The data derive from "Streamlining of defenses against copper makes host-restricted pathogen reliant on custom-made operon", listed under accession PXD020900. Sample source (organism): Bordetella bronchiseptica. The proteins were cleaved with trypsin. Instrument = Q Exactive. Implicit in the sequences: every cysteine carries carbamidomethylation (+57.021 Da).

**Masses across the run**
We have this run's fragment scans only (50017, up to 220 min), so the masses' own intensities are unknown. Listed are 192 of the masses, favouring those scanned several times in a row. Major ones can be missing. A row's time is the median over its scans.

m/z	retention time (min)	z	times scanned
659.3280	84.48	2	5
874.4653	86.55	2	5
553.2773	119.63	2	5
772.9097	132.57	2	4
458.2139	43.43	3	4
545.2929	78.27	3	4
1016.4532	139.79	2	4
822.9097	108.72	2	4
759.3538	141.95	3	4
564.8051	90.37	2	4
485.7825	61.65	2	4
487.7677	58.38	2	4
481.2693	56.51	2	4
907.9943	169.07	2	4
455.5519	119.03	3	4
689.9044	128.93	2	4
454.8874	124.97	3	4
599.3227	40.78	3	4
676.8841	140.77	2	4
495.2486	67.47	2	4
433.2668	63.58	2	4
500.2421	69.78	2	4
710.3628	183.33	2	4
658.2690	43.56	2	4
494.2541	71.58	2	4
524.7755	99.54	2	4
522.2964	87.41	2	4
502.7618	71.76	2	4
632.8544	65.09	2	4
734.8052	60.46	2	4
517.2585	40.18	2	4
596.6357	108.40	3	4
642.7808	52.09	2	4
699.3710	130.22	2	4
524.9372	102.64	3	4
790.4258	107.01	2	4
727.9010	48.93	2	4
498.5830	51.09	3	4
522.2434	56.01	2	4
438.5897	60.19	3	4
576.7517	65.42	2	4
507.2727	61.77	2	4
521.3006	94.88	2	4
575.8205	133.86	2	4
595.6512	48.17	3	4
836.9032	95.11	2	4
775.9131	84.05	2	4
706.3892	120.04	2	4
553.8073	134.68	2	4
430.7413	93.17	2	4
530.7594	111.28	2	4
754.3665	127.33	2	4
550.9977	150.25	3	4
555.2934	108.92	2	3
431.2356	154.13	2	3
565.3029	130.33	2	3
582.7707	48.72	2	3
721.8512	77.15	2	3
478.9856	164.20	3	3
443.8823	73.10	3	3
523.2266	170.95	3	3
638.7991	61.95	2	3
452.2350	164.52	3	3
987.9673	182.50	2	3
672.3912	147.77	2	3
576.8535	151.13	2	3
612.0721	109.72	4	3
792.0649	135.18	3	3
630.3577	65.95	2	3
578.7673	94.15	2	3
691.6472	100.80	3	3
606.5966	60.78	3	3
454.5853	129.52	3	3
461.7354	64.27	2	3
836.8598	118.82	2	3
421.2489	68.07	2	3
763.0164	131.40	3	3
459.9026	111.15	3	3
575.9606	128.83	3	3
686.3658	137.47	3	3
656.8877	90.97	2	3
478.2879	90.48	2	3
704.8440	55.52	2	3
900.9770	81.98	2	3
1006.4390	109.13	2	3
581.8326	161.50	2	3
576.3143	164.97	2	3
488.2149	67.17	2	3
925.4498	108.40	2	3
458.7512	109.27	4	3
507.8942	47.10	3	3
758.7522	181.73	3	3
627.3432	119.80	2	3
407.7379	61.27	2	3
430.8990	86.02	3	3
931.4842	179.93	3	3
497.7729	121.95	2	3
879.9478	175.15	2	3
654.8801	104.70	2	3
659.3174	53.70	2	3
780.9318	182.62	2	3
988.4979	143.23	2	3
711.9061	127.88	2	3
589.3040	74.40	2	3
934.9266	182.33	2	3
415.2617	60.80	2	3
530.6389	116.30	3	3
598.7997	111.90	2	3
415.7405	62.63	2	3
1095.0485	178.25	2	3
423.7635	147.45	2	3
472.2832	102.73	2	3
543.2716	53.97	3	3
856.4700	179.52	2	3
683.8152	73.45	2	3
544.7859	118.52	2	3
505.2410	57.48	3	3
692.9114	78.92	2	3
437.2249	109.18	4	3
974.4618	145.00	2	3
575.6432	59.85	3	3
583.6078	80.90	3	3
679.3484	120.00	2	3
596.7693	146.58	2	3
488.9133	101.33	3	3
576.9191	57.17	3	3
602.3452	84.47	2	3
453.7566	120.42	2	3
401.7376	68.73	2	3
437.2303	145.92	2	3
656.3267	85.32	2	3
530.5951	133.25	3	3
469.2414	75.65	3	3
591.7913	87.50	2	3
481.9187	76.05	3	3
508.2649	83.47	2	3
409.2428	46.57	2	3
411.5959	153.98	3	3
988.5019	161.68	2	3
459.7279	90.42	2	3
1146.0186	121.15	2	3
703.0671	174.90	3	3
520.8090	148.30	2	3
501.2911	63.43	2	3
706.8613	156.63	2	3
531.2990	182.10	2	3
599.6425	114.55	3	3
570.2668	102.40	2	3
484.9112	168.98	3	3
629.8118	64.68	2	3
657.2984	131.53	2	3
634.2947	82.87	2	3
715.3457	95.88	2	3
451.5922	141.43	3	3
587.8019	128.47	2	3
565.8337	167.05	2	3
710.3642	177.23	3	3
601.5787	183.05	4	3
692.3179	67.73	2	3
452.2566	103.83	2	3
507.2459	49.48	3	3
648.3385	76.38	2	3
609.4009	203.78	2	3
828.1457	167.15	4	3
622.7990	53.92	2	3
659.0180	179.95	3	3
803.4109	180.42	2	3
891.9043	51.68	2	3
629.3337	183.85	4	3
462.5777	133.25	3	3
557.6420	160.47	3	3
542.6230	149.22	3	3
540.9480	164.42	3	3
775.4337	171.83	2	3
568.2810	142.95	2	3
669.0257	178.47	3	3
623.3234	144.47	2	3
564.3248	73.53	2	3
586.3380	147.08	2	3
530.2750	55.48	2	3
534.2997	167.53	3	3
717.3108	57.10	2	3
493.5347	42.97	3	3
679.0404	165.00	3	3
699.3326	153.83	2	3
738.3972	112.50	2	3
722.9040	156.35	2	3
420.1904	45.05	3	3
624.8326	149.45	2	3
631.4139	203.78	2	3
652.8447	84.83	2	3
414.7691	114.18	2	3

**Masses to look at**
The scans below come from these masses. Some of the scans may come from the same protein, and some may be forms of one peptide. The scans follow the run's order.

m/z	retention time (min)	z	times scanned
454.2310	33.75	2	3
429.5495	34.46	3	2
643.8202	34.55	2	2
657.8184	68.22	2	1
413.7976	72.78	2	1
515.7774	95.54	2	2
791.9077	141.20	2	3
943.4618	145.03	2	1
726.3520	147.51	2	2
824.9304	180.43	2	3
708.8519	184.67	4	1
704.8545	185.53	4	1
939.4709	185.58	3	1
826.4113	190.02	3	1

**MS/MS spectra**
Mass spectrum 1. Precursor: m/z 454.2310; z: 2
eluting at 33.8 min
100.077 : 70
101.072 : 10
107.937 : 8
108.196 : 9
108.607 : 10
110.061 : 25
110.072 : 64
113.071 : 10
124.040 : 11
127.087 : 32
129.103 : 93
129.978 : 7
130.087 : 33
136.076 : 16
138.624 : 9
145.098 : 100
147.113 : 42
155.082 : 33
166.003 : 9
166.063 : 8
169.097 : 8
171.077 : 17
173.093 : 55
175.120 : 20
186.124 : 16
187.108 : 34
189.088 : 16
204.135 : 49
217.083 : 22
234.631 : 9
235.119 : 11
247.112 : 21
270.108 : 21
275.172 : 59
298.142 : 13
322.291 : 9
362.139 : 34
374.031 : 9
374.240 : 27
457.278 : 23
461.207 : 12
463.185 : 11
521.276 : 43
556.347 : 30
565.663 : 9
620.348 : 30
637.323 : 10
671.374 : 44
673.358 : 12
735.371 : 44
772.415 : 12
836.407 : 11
Suggested sequence: ATDVM(ox)VAGK (firm, 99%)
From: Adenosylhomocysteinase (ahcY, Q7WQX5)
Explained peaks:
- 129.103: y1-18
- 130.087: y1-17
- 145.098: a2
- 147.113: y1
- 155.082: b2-18
- 173.093: b2
- 186.124: y2-18
- 187.108: y2-17
- 189.088: internal TD-28
- 204.135: y2
- 217.083: internal TD
- 247.112: internal VM(ox)
- 270.108: b3-18
- 275.172: y3
- 362.139: internal DVM(ox)
- 374.240: y4
- 457.278: y5-64
- 461.207: internal DVM(ox)V
- 463.185: internal TDVM(ox)
- 521.276: y5
- 556.347: y6-64
- 620.348: y6
- 671.374: y7-64
- 735.371: y7

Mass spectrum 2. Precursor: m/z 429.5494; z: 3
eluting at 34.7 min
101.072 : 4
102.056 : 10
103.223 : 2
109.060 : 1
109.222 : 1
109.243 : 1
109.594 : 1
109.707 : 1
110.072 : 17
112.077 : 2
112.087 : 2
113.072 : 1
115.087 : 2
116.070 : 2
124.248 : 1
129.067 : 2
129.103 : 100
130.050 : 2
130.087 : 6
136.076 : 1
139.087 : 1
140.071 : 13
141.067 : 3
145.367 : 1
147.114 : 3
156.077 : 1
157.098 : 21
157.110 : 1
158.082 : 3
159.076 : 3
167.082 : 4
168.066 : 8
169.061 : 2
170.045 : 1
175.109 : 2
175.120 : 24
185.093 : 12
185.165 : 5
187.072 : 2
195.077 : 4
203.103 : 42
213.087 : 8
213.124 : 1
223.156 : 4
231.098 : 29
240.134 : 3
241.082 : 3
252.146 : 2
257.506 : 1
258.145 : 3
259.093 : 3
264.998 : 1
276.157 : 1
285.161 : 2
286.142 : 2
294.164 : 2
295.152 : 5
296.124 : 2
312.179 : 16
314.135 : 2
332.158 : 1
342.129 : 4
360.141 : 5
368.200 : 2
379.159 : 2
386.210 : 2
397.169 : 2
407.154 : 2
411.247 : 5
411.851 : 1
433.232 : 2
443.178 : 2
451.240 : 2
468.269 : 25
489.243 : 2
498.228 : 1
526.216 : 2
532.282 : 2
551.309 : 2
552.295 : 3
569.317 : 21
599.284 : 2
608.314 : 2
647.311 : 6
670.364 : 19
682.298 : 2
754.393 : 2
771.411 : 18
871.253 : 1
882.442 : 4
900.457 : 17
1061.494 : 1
Suggested sequence: GVTEETTTGVHR (firm, 99%)
From: Adenosylhomocysteinase (ahcY, Q7WQX5)
Explained peaks:
- 102.056: E immonium
- 110.072: H immonium
- 112.087: R-17 immonium
- 129.103: a2
- 139.087: b2-18
- 141.067: internal TG-18
- 157.098: b2
- 157.110: y1-18
- 159.076: internal TG
- 175.109: internal TT-28
- 175.120: y1
- 185.093: internal TT-18
- 203.103: internal TT
- 213.087: internal TE-18
- 231.098: internal TE
- 240.134: b3-18
- 241.082: internal EE-18
- 258.145: b3
- 259.093: internal EE
- 276.157: y5-18^2
- 285.161: y5^2
- 295.152: y2-17
- 312.179: y2
- 342.129: internal TEE-18
- 360.141: internal TEE
- 386.210: y7^2
- 411.247: y3
- 451.240: y4-17
- 468.269: y4
- 551.309: y5-18
- 552.295: y5-17
- 569.317: y5
- 670.364: y6
- 754.393: y7-17
- 771.411: y7
- 882.442: y8-18
- 900.457: y8

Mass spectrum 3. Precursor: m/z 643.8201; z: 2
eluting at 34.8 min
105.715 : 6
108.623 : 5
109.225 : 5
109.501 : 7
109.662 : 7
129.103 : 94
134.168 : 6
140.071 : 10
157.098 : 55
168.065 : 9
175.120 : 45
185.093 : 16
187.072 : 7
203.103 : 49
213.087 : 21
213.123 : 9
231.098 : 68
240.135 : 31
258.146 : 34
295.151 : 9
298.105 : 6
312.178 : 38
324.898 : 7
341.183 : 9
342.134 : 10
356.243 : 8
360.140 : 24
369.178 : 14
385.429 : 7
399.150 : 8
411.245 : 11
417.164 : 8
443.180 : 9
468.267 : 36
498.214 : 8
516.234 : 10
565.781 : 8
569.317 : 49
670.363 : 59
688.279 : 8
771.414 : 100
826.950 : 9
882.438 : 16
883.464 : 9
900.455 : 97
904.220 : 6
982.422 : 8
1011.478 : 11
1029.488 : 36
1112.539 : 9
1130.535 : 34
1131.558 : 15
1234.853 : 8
The same neutral mass as scan 2, at another charge and at about the same time. The peaks in common include scan 2's y1, y2, y3, y4, y5, y6, y7 and y8.
Suggested sequence: GVTEETTTGVHR (firm, 99%)
From: Adenosylhomocysteinase (ahcY, Q7WQX5)
Explained peaks:
- 129.103: a2
- 157.098: b2
- 175.120: y1
- 185.093: internal TT-18
- 203.103: internal TT
- 213.087: internal TE-18
- 231.098: internal TE
- 240.135: b3-18
- 258.146: b3
- 295.151: y2-17
- 312.178: y2
- 360.140: internal TEE
- 369.178: b4-18
- 411.245: y3
- 468.267: y4
- 498.214: b5-18
- 516.234: b5
- 565.781: y10^2
- 569.317: y5
- 670.363: y6
- 771.414: y7
- 882.438: y8-18
- 900.455: y8
- 1011.478: y9-18
- 1029.488: y9
- 1112.539: b11
- 1130.535: y10

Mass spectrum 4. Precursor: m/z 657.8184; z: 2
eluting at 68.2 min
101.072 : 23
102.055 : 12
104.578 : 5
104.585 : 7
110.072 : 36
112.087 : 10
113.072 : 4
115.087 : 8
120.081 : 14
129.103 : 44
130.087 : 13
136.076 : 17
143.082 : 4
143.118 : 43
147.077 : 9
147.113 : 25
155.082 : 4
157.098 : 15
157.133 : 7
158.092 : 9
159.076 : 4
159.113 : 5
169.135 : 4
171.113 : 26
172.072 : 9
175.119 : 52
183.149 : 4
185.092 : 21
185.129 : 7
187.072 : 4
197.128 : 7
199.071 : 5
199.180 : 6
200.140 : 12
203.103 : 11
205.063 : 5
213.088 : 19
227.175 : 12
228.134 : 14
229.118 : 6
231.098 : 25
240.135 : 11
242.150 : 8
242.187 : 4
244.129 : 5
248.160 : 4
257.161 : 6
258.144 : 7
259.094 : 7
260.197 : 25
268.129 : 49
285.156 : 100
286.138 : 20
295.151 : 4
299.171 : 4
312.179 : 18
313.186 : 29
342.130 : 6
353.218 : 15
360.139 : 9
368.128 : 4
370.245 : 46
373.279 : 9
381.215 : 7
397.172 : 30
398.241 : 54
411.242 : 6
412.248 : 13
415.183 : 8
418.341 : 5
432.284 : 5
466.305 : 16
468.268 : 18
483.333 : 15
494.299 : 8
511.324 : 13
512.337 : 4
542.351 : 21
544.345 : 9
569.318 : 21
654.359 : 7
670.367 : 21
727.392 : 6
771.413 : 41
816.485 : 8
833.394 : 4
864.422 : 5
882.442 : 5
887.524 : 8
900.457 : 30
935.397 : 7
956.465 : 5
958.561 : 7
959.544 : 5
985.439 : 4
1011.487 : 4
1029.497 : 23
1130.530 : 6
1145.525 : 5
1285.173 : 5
Compared with scan 2, this peptide measures about 28.00 Da heavier. Shared peaks include scan 2's y1, y2, y3, y4, y5, y6, y7 and y8. Shifted by that mass: scan 2's b2 to 185.092, b3 to 286.138.
Suggested sequence: (fo)-GVTEETTTGVHR (good, 85%)
From: Adenosylhomocysteinase (ahcY, Q7WQX5)
Explained peaks:
- 102.055: E immonium
- 110.072: H immonium
- 112.087: R-17 immonium
- 157.098: a2
- 158.092: y1-17
- 175.119: y1
- 185.092: b2
- 258.144: a3
- 268.129: b3-18
- 286.138: b3
- 295.151: y2-17
- 312.179: y2
- 342.130: internal TEE-18
- 360.139: internal TEE
- 397.172: b4-18
- 411.242: y3
- 415.183: b4
- 468.268: y4
- 569.318: y5
- 670.367: y6
- 771.413: y7
- 882.442: y8-18
- 900.457: y8
- 985.439: b10-18
- 1011.487: y9-18
- 1029.497: y9
- 1130.530: y10

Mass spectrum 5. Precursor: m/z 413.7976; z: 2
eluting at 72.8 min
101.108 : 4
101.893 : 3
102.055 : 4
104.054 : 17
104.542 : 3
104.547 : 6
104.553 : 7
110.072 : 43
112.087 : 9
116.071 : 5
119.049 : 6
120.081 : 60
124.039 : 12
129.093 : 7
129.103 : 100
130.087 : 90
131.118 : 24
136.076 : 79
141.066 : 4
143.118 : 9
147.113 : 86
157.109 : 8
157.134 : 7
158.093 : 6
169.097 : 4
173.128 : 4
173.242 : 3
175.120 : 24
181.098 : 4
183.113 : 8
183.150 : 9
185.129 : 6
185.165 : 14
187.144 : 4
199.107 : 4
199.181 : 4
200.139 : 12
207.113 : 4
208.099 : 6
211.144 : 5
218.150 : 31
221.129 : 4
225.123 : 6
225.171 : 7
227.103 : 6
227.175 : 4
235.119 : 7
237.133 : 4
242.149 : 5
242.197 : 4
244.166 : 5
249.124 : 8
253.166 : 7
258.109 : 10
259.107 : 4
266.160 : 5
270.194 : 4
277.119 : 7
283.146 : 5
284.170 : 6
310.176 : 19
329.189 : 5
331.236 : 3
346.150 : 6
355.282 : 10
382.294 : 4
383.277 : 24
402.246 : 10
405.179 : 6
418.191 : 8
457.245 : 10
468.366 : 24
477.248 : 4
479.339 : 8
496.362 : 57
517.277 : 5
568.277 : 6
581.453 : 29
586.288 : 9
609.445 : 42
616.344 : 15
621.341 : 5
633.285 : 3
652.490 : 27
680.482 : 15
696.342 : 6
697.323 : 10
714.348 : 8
Suggested sequence: RIILLAK (firm, 99%)
From: Adenosylhomocysteinase (ahcY, Q7WQX5)
Explained peaks:
- 101.108: K immonium
- 112.087: R-17 immonium
- 129.103: y1-18
- 130.087: y1-17
- 147.113: y1
- 200.139: y2-18
- 218.150: y2
- 242.197: a2
- 253.166: b2-17
- 270.194: b2
- 331.236: y3
- 355.282: a3
- 383.277: b3
- 468.366: a4
- 479.339: b4-17
- 496.362: b4
- 581.453: a5
- 609.445: b5
- 652.490: a6
- 680.482: b6

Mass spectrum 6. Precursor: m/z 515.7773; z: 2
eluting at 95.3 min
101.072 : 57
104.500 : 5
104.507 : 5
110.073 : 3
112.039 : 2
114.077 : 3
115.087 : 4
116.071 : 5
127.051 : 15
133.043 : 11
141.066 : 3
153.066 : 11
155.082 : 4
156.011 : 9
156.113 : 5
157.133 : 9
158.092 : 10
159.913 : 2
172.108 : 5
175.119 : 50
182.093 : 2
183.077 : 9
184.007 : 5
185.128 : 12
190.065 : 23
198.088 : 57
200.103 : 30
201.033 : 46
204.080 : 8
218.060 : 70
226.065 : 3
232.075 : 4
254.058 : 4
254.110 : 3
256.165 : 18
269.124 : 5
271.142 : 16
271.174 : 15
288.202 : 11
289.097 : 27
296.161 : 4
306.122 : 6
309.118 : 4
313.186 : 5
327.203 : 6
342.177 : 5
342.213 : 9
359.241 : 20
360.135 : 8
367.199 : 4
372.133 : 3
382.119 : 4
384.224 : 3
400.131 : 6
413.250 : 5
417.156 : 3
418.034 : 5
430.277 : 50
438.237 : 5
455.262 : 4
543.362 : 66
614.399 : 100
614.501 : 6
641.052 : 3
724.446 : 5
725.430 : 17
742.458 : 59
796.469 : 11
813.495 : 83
Suggested sequence: GCAQALAALR (firm, 99%)
From: Adenosylhomocysteinase (ahcY, Q7WQX5)
Explained peaks:
- 101.072: Q immonium
- 133.043: C(cam) immonium
- 157.133: internal AL-28
- 158.092: y1-17
- 172.108: internal AQ-28
- 175.119: y1
- 185.128: internal AL
- 190.065: a2
- 200.103: internal AQ
- 204.080: internal CA-28
- 218.060: b2
- 232.075: internal CA
- 256.165: internal ALA
- 271.142: internal AQA
- 271.174: y2-17
- 288.202: y2
- 289.097: b3
- 313.186: internal QAL
- 327.203: internal ALAA
- 342.213: y3-17
- 359.241: y3
- 360.135: internal CAQ
- 384.224: internal AQAL
- 400.131: b4-17
- 413.250: y4-17
- 417.156: b4
- 430.277: y4
- 543.362: y5
- 614.399: y6
- 725.430: y7-17
- 742.458: y7
- 796.469: y8-17
- 813.495: y8

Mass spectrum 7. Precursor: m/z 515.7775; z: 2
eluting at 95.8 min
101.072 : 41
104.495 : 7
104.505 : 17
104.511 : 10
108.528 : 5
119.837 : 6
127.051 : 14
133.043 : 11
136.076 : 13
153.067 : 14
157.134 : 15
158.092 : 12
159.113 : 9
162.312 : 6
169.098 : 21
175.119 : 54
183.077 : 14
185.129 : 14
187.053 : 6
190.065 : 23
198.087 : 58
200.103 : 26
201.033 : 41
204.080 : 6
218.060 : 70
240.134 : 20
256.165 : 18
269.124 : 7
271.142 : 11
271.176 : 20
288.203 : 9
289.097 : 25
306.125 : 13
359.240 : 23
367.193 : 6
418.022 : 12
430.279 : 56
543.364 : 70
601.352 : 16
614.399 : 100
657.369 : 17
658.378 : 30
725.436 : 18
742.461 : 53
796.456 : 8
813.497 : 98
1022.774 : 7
The same precursor as scan 6. Shared peaks include that scan's y1, y2, y3, y4, y5, y6, y7 and y8.
Suggested sequence: GCAQALAALR (firm, 99%)
From: Adenosylhomocysteinase (ahcY, Q7WQX5)
Explained peaks:
- 101.072: Q immonium
- 133.043: C(cam) immonium
- 157.134: internal AL-28
- 158.092: y1-17
- 175.119: y1
- 185.129: internal AL
- 190.065: a2
- 200.103: internal AQ
- 218.060: b2
- 256.165: internal ALA
- 271.142: internal AQA
- 271.176: y2-17
- 288.203: y2
- 289.097: b3
- 359.240: y3
- 430.279: y4
- 543.364: y5
- 614.399: y6
- 725.436: y7-17
- 742.461: y7
- 813.497: y8

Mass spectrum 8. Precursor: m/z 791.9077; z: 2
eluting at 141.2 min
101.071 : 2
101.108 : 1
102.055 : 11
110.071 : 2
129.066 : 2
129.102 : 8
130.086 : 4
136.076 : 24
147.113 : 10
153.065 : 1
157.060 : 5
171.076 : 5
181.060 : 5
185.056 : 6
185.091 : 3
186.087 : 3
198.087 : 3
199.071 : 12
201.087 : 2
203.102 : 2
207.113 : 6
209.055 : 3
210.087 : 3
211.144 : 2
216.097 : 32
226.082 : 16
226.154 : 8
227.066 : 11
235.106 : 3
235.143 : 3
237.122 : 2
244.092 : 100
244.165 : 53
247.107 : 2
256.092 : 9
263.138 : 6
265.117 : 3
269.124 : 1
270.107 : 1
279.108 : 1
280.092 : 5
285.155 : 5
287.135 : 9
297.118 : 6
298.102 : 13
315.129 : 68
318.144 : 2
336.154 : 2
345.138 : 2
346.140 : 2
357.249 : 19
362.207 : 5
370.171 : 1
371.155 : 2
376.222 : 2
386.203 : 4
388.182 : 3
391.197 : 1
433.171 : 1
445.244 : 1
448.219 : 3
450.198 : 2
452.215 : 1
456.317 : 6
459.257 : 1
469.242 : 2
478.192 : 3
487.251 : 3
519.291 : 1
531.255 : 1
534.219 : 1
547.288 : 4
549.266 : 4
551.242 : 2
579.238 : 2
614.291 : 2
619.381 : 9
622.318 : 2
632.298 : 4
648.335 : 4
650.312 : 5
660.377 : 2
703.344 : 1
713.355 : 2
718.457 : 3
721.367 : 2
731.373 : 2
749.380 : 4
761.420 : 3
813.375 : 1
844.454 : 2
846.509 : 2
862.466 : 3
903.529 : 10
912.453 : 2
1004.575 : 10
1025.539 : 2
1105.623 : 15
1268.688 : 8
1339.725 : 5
Suggested sequence: NEAYTTGQVYVLPK (firm, 99%)
From: Adenosylhomocysteinase (ahcY, Q7WQX5)
Explained peaks:
- 101.071: Q immonium
- 101.108: K immonium
- 102.055: E immonium
- 129.102: y1-18
- 130.086: y1-17
- 136.076: Y immonium
- 147.113: y1
- 185.091: internal TT-18
- 186.087: internal GQ
- 201.087: internal EA
- 203.102: internal TT
- 207.113: internal AY-28
- 211.144: internal LP
- 216.097: a2
- 226.082: b2-18
- 226.154: y2-18
- 227.066: b2-17
- 235.106: internal AY
- 235.143: internal VY-28
- 237.122: internal YT-28
- 244.092: b2
- 244.165: y2
- 247.107: internal YT-18
- 263.138: internal VY
- 265.117: internal YT
- 285.155: internal GQV
- 287.135: a3
- 297.118: b3-18
- 298.102: b3-17
- 315.129: b3
- 318.144: internal AYT-18
- 336.154: internal AYT
- 357.249: y3
- 362.207: internal VYV
- 376.222: internal YVL
- 386.203: internal TGQV
- 388.182: internal TTGQ
- 391.197: internal QVY
- 448.219: internal GQVY
- 450.198: a4
- 456.317: y4
- 478.192: b4
- 551.242: a5
- 579.238: b5
- 619.381: y5
- 846.509: y7
- 903.529: y8
- 1004.575: y9
- 1105.623: y10
- 1268.688: y11
- 1339.725: y12

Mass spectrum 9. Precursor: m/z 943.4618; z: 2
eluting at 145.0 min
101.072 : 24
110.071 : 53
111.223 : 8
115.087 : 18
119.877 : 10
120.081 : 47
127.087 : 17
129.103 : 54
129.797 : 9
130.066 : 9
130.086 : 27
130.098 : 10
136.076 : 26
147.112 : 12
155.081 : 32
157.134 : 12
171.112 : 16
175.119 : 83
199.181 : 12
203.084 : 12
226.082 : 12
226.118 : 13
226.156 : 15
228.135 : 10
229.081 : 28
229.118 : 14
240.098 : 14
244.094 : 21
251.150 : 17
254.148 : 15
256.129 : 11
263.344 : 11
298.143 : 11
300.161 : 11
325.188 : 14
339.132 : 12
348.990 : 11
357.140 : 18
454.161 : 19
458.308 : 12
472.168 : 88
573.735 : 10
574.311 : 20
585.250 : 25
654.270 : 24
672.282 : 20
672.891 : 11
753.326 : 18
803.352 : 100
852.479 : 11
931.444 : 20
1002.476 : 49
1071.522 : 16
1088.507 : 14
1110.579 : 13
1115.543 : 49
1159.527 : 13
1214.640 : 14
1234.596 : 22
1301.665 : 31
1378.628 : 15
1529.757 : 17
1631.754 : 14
Suggested sequence: (fo)-AEQDISVLAKPGSEEER (good, 85%)
From: Adenosylhomocysteinase (ahcY, Q7WQX5)
Explained peaks:
- 101.072: Q immonium
- 175.119: y1
- 229.081: b2
- 339.132: b3-18
- 357.140: b3
- 472.168: b4
- 585.250: b5
- 654.270: b6-18
- 672.282: b6
- 803.352: y7
- 931.444: y8
- 1002.476: y9
- 1214.640: y11
- 1301.665: y12

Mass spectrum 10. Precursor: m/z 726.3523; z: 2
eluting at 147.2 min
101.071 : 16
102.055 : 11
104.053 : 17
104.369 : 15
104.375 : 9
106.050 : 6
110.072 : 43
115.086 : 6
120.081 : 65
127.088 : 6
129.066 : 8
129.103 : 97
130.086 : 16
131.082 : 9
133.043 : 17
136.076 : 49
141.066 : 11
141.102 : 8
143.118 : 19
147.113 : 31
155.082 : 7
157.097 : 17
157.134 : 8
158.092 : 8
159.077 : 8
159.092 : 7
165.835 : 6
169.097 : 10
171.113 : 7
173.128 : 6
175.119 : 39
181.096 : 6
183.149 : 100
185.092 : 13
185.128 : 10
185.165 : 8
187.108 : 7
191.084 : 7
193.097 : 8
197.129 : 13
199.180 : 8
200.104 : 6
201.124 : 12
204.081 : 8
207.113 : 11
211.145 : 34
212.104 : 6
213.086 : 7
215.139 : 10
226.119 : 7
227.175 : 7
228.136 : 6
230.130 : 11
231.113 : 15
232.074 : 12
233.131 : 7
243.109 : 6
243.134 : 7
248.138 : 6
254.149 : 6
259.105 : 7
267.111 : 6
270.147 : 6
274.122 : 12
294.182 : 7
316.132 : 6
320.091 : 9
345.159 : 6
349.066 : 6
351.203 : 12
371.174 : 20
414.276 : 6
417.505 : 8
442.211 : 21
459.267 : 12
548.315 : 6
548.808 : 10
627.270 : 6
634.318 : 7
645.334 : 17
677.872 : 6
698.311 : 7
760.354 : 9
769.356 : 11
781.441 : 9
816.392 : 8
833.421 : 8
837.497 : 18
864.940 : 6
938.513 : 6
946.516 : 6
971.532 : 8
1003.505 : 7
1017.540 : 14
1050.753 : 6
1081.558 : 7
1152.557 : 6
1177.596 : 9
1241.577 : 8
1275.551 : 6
Suggested sequence: PICALQAAM(ox)EGFK (firm, 99%)
From: Adenosylhomocysteinase (ahcY, Q7WQX5)
Explained peaks:
- 101.071: Q immonium
- 102.055: E immonium
- 104.053: M immonium
- 120.081: F immonium
- 129.103: y1-18
- 130.086: y1-17
- 133.043: C(cam) immonium
- 147.113: y1
- 183.149: a2
- 211.145: b2
- 294.182: y2
- 345.159: internal ICA
- 351.203: y3
- 371.174: b3
- 442.211: b4
- 634.318: y6-64
- 698.311: y6
- 769.356: y7
- 833.421: y8-64
- 1017.540: y10-64
- 1241.577: y11

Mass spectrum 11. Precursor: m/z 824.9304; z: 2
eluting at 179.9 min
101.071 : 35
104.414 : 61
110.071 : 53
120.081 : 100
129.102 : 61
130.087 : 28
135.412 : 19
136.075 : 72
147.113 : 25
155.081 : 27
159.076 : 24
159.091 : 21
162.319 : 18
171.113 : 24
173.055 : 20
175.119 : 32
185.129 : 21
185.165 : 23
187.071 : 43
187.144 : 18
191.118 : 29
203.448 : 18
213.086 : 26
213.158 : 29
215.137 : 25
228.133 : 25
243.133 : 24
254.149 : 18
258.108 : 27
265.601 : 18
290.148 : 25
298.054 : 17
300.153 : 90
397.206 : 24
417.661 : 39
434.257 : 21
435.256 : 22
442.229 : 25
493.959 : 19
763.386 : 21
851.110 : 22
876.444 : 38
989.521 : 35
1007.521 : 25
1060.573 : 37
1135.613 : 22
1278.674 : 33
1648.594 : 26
Suggested sequence: GELAFAAINVNDSVTK (firm, 98%)
From: Adenosylhomocysteinase (ahcY, Q7WQX5)
Explained peaks:
- 120.081: F immonium
- 129.102: y1-18
- 130.087: y1-17
- 147.113: y1
- 159.076: a2
- 187.071: b2
- 290.148: internal AFA
- 300.153: b3
- 434.257: y4
- 876.444: y8
- 989.521: y9
- 1060.573: y10
- 1278.674: y12

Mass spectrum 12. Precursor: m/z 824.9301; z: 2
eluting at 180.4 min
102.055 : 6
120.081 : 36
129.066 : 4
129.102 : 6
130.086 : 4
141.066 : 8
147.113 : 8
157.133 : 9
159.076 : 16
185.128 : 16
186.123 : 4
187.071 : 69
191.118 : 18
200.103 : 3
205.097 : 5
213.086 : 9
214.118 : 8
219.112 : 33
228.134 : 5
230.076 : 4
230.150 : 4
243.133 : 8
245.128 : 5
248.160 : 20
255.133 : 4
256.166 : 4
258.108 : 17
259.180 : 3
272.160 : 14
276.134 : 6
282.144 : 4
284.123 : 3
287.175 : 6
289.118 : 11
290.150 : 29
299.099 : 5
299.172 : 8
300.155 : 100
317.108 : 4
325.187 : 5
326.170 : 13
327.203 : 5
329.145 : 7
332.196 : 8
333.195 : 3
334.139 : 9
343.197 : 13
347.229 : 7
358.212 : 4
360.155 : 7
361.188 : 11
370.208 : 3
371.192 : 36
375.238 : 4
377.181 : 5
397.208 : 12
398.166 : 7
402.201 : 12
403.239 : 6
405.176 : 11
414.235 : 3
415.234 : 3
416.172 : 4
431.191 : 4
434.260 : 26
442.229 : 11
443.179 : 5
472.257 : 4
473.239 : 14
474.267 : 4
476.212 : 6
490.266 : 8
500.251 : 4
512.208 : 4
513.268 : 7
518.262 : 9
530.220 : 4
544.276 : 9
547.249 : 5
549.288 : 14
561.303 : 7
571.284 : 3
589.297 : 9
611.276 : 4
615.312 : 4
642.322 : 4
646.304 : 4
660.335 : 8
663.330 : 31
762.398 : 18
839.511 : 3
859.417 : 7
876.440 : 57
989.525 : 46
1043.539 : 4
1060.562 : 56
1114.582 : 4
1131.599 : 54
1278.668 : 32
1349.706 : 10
Same precursor as scan 11. Shared peaks include that scan's b2, b3, y1, y4, y8, y9, y10 and y12.
Suggested sequence: GELAFAAINVNDSVTK (firm, 99%)
From: Adenosylhomocysteinase (ahcY, Q7WQX5)
Explained peaks:
- 102.055: E immonium
- 120.081: F immonium
- 129.102: y1-18
- 130.086: y1-17
- 147.113: y1
- 157.133: internal LA-28
- 159.076: a2
- 185.128: internal LA
- 186.123: internal NV-28
- 187.071: b2
- 191.118: internal AF-28
- 214.118: internal NV
- 219.112: internal AF
- 228.134: internal IN
- 230.076: internal ND
- 230.150: y2-18
- 243.133: internal EL
- 248.160: y2
- 256.166: internal AAI
- 272.160: a3
- 282.144: b3-18
- 290.150: internal AFA
- 299.099: internal NDS-18
- 299.172: internal AIN
- 300.155: b3
- 317.108: internal NDS
- 327.203: internal INV
- 329.145: internal VND
- 332.196: internal LAF
- 343.197: a4
- 347.229: y3
- 361.188: internal AFAA
- 370.208: internal AAIN
- 371.192: b4
- 434.260: y4
- 490.266: a5
- 500.251: b5-18
- 518.262: b5
- 549.288: y5
- 561.303: a6
- 571.284: b6-18
- 589.297: b6
- 642.322: b7-18
- 646.304: y6-17
- 660.335: b7
- 663.330: y6
- 762.398: y7
- 859.417: y8-17
- 876.440: y8
- 989.525: y9
- 1043.539: y10-17
- 1060.562: y10
- 1114.582: y11-17
- 1131.599: y11
- 1278.668: y12
- 1349.706: y13

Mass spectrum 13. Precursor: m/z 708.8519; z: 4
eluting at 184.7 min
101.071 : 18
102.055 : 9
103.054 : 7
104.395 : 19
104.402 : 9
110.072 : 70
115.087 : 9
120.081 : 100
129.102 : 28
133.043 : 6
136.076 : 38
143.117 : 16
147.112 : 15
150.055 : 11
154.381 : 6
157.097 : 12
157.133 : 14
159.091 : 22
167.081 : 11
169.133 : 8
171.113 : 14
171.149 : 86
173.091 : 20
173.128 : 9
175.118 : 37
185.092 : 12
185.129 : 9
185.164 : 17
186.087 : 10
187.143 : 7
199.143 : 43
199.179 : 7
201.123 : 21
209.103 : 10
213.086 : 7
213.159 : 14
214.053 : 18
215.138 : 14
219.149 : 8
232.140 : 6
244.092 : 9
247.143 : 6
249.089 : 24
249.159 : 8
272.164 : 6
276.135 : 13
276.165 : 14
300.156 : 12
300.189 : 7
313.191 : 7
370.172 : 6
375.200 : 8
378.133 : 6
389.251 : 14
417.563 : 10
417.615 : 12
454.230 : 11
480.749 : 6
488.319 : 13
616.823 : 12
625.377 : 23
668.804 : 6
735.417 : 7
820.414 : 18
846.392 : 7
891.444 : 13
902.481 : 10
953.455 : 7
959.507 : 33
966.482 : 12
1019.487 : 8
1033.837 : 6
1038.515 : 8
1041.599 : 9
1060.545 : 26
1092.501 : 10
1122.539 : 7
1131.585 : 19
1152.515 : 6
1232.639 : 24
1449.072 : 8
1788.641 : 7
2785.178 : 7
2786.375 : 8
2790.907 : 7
Suggested sequence: VVTM(ox)EEAAAHADIFVTATGNYHVITR (good, 90%)
From: Adenosylhomocysteinase (ahcY, Q7WQX5)
Explained peaks:
- 102.055: E immonium
- 110.072: H immonium
- 120.081: F immonium
- 136.076: Y immonium
- 171.149: a2
- 173.091: internal TA
- 173.128: internal VT-28
- 175.118: y1
- 185.164: internal VI-28
- 187.143: internal IT-28
- 199.143: b2
- 201.123: internal VT
- 209.103: internal AH
- 213.159: internal VI
- 215.138: internal IT
- 219.149: internal FV-28
- 247.143: internal FV
- 249.089: internal TM(ox)
- 276.165: y2
- 300.156: internal ADI
- 300.189: b3
- 313.191: y5^2
- 378.133: internal TM(ox)E
- 389.251: y3
- 488.319: y4
- 616.823: y11^2
- 625.377: y5
- 668.804: b13-18^2
- 902.481: y7
- 959.507: y8
- 1060.545: y9
- 1131.585: y10
- 1232.639: y11

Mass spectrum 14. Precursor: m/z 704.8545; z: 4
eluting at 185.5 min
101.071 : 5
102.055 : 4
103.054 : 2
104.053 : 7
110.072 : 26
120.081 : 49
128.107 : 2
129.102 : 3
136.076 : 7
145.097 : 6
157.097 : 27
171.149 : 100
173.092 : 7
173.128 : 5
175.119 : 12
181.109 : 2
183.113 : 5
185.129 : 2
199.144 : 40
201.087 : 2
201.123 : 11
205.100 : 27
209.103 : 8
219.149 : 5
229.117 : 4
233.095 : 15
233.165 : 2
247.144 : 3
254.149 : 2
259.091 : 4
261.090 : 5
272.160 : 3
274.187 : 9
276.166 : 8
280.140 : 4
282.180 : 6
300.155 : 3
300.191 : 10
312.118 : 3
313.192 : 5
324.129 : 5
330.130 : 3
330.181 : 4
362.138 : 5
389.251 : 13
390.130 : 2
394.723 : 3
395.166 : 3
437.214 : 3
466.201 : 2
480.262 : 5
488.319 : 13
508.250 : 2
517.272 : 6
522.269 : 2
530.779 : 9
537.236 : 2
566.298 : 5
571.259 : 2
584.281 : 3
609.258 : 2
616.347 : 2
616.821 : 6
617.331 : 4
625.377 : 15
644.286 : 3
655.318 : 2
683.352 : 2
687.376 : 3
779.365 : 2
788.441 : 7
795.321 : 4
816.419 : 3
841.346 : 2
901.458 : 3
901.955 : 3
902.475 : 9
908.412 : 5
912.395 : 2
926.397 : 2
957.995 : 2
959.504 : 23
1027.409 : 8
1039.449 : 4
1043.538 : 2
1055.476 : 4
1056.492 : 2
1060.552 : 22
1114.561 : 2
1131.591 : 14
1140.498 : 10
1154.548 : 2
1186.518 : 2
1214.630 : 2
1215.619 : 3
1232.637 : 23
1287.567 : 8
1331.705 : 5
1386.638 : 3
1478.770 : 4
Relative to scan 13, the neutral mass is about 15.99 Da lighter. Recurring here: scan 13's y5, y5^2, y7, y8, y9, y10, y11 and y11^2.
Suggested sequence: VVTMEEAAAHADIFVTATGNYHVITR (firm, 99%)
From: Adenosylhomocysteinase (ahcY, Q7WQX5)
Explained peaks:
- 102.055: E immonium
- 104.053: M immonium
- 110.072: H immonium
- 120.081: F immonium
- 136.076: Y immonium
- 145.097: internal TA-28
- 171.149: a2
- 173.092: internal TA
- 173.128: internal VT-28
- 175.119: y1
- 181.109: internal AH-28
- 183.113: internal VT-18
- 199.144: b2
- 201.087: internal EA
- 201.123: internal VT
- 205.100: internal TM-28
- 209.103: internal AH
- 219.149: internal FV-28
- 229.117: internal DI
- 233.095: internal TM
- 247.144: internal FV
- 254.149: internal VTA-18
- 259.091: internal EE
- 261.090: internal ME
- 272.160: internal VTA
- 276.166: y2
- 280.140: internal AAH
- 282.180: b3-18
- 300.155: internal ADI
- 300.191: b3
- 312.118: internal EEA-18
- 313.192: y5^2
- 324.129: internal HAD
- 330.130: internal EEA
- 362.138: internal TME
- 389.251: y3
- 390.130: internal MEE
- 394.723: y6^2
- 395.166: internal AHAD
- 437.214: internal HADI
- 488.319: y4
- 522.269: y9-17^2
- 530.779: y9^2
- 566.298: y10^2
- 616.821: y11^2
- 625.377: y5
- 655.318: y24^4
- 788.441: y6
- 902.475: y7
- 957.995: y17^2
- 959.504: y8
- 1060.552: y9
- 1114.561: y10-17
- 1131.591: y10
- 1214.630: y11-18
- 1215.619: y11-17
- 1232.637: y11
- 1331.705: y12
- 1478.770: y13

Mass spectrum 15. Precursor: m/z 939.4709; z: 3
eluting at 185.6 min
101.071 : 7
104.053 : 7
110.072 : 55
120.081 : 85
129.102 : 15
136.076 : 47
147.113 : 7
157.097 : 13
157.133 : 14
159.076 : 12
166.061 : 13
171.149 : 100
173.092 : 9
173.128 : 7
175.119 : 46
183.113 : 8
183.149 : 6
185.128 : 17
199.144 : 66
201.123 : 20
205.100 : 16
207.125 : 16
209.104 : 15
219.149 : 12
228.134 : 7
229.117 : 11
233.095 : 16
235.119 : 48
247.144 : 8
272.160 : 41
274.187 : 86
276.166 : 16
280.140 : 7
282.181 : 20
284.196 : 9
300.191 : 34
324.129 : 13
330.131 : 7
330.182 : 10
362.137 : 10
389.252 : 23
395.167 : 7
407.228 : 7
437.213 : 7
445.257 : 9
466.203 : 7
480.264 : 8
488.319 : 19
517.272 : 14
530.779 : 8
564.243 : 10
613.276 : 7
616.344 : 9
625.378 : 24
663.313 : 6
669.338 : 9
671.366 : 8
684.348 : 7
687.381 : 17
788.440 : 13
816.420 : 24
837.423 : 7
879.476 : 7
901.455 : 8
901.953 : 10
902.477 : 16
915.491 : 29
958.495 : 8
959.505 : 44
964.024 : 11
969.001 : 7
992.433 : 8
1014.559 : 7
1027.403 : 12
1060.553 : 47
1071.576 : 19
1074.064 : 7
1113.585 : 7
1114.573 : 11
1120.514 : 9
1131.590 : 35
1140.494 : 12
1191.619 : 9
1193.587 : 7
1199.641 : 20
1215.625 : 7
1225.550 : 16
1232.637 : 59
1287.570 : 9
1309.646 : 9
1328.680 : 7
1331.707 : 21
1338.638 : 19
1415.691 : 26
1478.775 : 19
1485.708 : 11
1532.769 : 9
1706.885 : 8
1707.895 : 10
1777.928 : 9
Same neutral mass as scan 14, in a different charge state and at about the same time. The peaks in common include scan 14's y7, y8, y9, y9^2, y10, y11, y12 and y13.
Suggested sequence: VVTMEEAAAHADIFVTATGNYHVITR (firm, 99%)
From: Adenosylhomocysteinase (ahcY, Q7WQX5)
Explained peaks:
- 104.053: M immonium
- 110.072: H immonium
- 120.081: F immonium
- 136.076: Y immonium
- 159.076: internal TG
- 171.149: a2
- 173.092: internal TA
- 173.128: internal VT-28
- 175.119: y1
- 183.113: internal VT-18
- 199.144: b2
- 201.123: internal VT
- 205.100: internal TM-28
- 209.104: internal AH
- 219.149: internal FV-28
- 229.117: internal DI
- 233.095: internal TM
- 247.144: internal FV
- 272.160: internal VTA
- 276.166: y2
- 280.140: internal AAH
- 282.181: b3-18
- 300.191: b3
- 324.129: internal HAD
- 330.131: internal EEA
- 362.137: internal TME
- 389.252: y3
- 395.167: internal AHAD
- 437.213: internal HADI
- 488.319: y4
- 530.779: y9^2
- 613.276: b12^2
- 625.378: y5
- 788.440: y6
- 902.477: y7
- 959.505: y8
- 1060.553: y9
- 1113.585: y10-18
- 1114.573: y10-17
- 1131.590: y10
- 1193.587: y22^2
- 1225.550: b12
- 1232.637: y11
- 1309.646: y24^2
- 1331.707: y12
- 1338.638: b13
- 1478.775: y13
- 1485.708: b14
- 1706.885: y15
- 1707.895: y15 isotope
- 1777.928: y16

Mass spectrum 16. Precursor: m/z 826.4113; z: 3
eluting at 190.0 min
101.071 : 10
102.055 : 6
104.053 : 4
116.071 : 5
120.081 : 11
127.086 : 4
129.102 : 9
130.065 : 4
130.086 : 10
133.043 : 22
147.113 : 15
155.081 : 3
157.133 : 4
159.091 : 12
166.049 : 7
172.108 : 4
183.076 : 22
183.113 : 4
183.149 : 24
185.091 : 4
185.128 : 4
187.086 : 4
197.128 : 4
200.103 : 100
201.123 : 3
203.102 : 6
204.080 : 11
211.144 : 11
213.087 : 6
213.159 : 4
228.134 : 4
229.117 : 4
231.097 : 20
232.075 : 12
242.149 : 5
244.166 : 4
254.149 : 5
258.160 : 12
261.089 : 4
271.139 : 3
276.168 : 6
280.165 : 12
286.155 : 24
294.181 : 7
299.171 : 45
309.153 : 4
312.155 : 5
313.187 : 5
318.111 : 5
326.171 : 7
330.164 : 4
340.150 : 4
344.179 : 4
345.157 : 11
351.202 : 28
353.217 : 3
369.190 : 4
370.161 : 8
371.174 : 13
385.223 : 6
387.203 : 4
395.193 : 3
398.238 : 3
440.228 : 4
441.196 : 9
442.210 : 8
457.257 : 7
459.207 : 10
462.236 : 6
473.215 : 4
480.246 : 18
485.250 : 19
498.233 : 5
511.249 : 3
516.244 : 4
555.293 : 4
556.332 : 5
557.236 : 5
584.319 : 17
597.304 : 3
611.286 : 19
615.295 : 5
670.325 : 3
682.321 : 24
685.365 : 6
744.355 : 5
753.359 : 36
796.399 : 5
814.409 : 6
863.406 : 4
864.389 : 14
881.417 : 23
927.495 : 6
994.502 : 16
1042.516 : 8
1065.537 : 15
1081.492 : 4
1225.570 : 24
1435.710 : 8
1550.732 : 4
Relative to scan 10, the neutral mass is about 1025.52 Da heavier. Shared peaks include that scan's y1, y2 and y3.
Suggested sequence: AQVWVTEIDPICALQAAMEGFK (firm, 99%)
From: Adenosylhomocysteinase (ahcY, Q7WQX5)
Explained peaks:
- 101.071: Q immonium
- 102.055: E immonium
- 104.053: M immonium
- 120.081: F immonium
- 129.102: y1-18
- 130.086: y1-17
- 133.043: C(cam) immonium
- 147.113: y1
- 157.133: internal AL-28
- 159.091: W immonium
- 172.108: a2
- 183.076: b2-17
- 183.113: internal VT-18
- 183.149: internal PI-28
- 185.091: internal DP-28
- 185.128: internal AL
- 200.103: b2
- 201.123: internal VT
- 203.102: internal TE-28
- 204.080: internal CA-28
- 211.144: internal PI
- 213.087: internal DP
- 228.134: internal QV
- 229.117: internal ID
- 231.097: internal TE
- 232.075: internal CA
- 242.149: internal LQ
- 258.160: internal VW-28
- 261.089: internal ME
- 271.139: internal QAA
- 276.168: y2-18
- 286.155: internal VW
- 294.181: y2
- 299.171: b3
- 312.155: internal VTE-18
- 313.187: internal ALQ
- 318.111: internal MEG
- 326.171: internal IDP
- 330.164: internal VTE
- 344.179: internal TEI
- 345.157: internal ICA
- 351.202: y3
- 369.190: internal WVT-18
- 371.174: internal PIC
- 385.223: internal VWV
- 387.203: internal WVT
- 442.210: internal PICA
- 457.257: a4
- 459.207: internal TEID
- 462.236: y4-18
- 473.215: internal CALQ
- 480.246: y4
- 485.250: b4
- 516.244: internal WVTE
- 555.293: internal PICAL
- 584.319: b5
- 611.286: y5
- 682.321: y6
- 685.365: b6
- 753.359: y7
- 796.399: b7-18
- 814.409: b7
- 863.406: y8-18
- 864.389: y8-17
- 881.417: y8
- 927.495: b8
- 994.502: y9
- 1042.516: b9
- 1065.537: y10
- 1225.570: y11
- 1435.710: y13
- 1550.732: y14

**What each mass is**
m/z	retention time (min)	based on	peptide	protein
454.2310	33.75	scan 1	ATDVM(ox)VAGK	ahcY
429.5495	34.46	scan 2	GVTEETTTGVHR	ahcY
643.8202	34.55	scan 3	GVTEETTTGVHR	ahcY
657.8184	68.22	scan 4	(fo)-GVTEETTTGVHR	ahcY
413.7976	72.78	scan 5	RIILLAK	ahcY
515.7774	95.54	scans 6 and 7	GCAQALAALR	ahcY
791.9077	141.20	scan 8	NEAYTTGQVYVLPK	ahcY
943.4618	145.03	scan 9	(fo)-AEQDISVLAKPGSEEER	ahcY
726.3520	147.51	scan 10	PICALQAAM(ox)EGFK	ahcY
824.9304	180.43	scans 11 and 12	GELAFAAINVNDSVTK	ahcY
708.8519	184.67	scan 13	VVTM(ox)EEAAAHADIFVTATGNYHVITR	ahcY
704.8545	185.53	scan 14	VVTMEEAAAHADIFVTATGNYHVITR	ahcY
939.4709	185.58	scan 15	VVTMEEAAAHADIFVTATGNYHVITR	ahcY
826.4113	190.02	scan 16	AQVWVTEIDPICALQAAMEGFK	ahcY

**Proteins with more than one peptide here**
- Scans 1, 2, 3, 4, 5, 6, 7, 8, 9, 10, 11, 12, 13, 14, 15 and 16: 10 peptides of Adenosylhomocysteinase (ahcY, Q7WQX5). These scans cover residues 151-167, 193-204, 212-227, 247-255, 268-325, 374-380 and 415-428 of its 472 residues.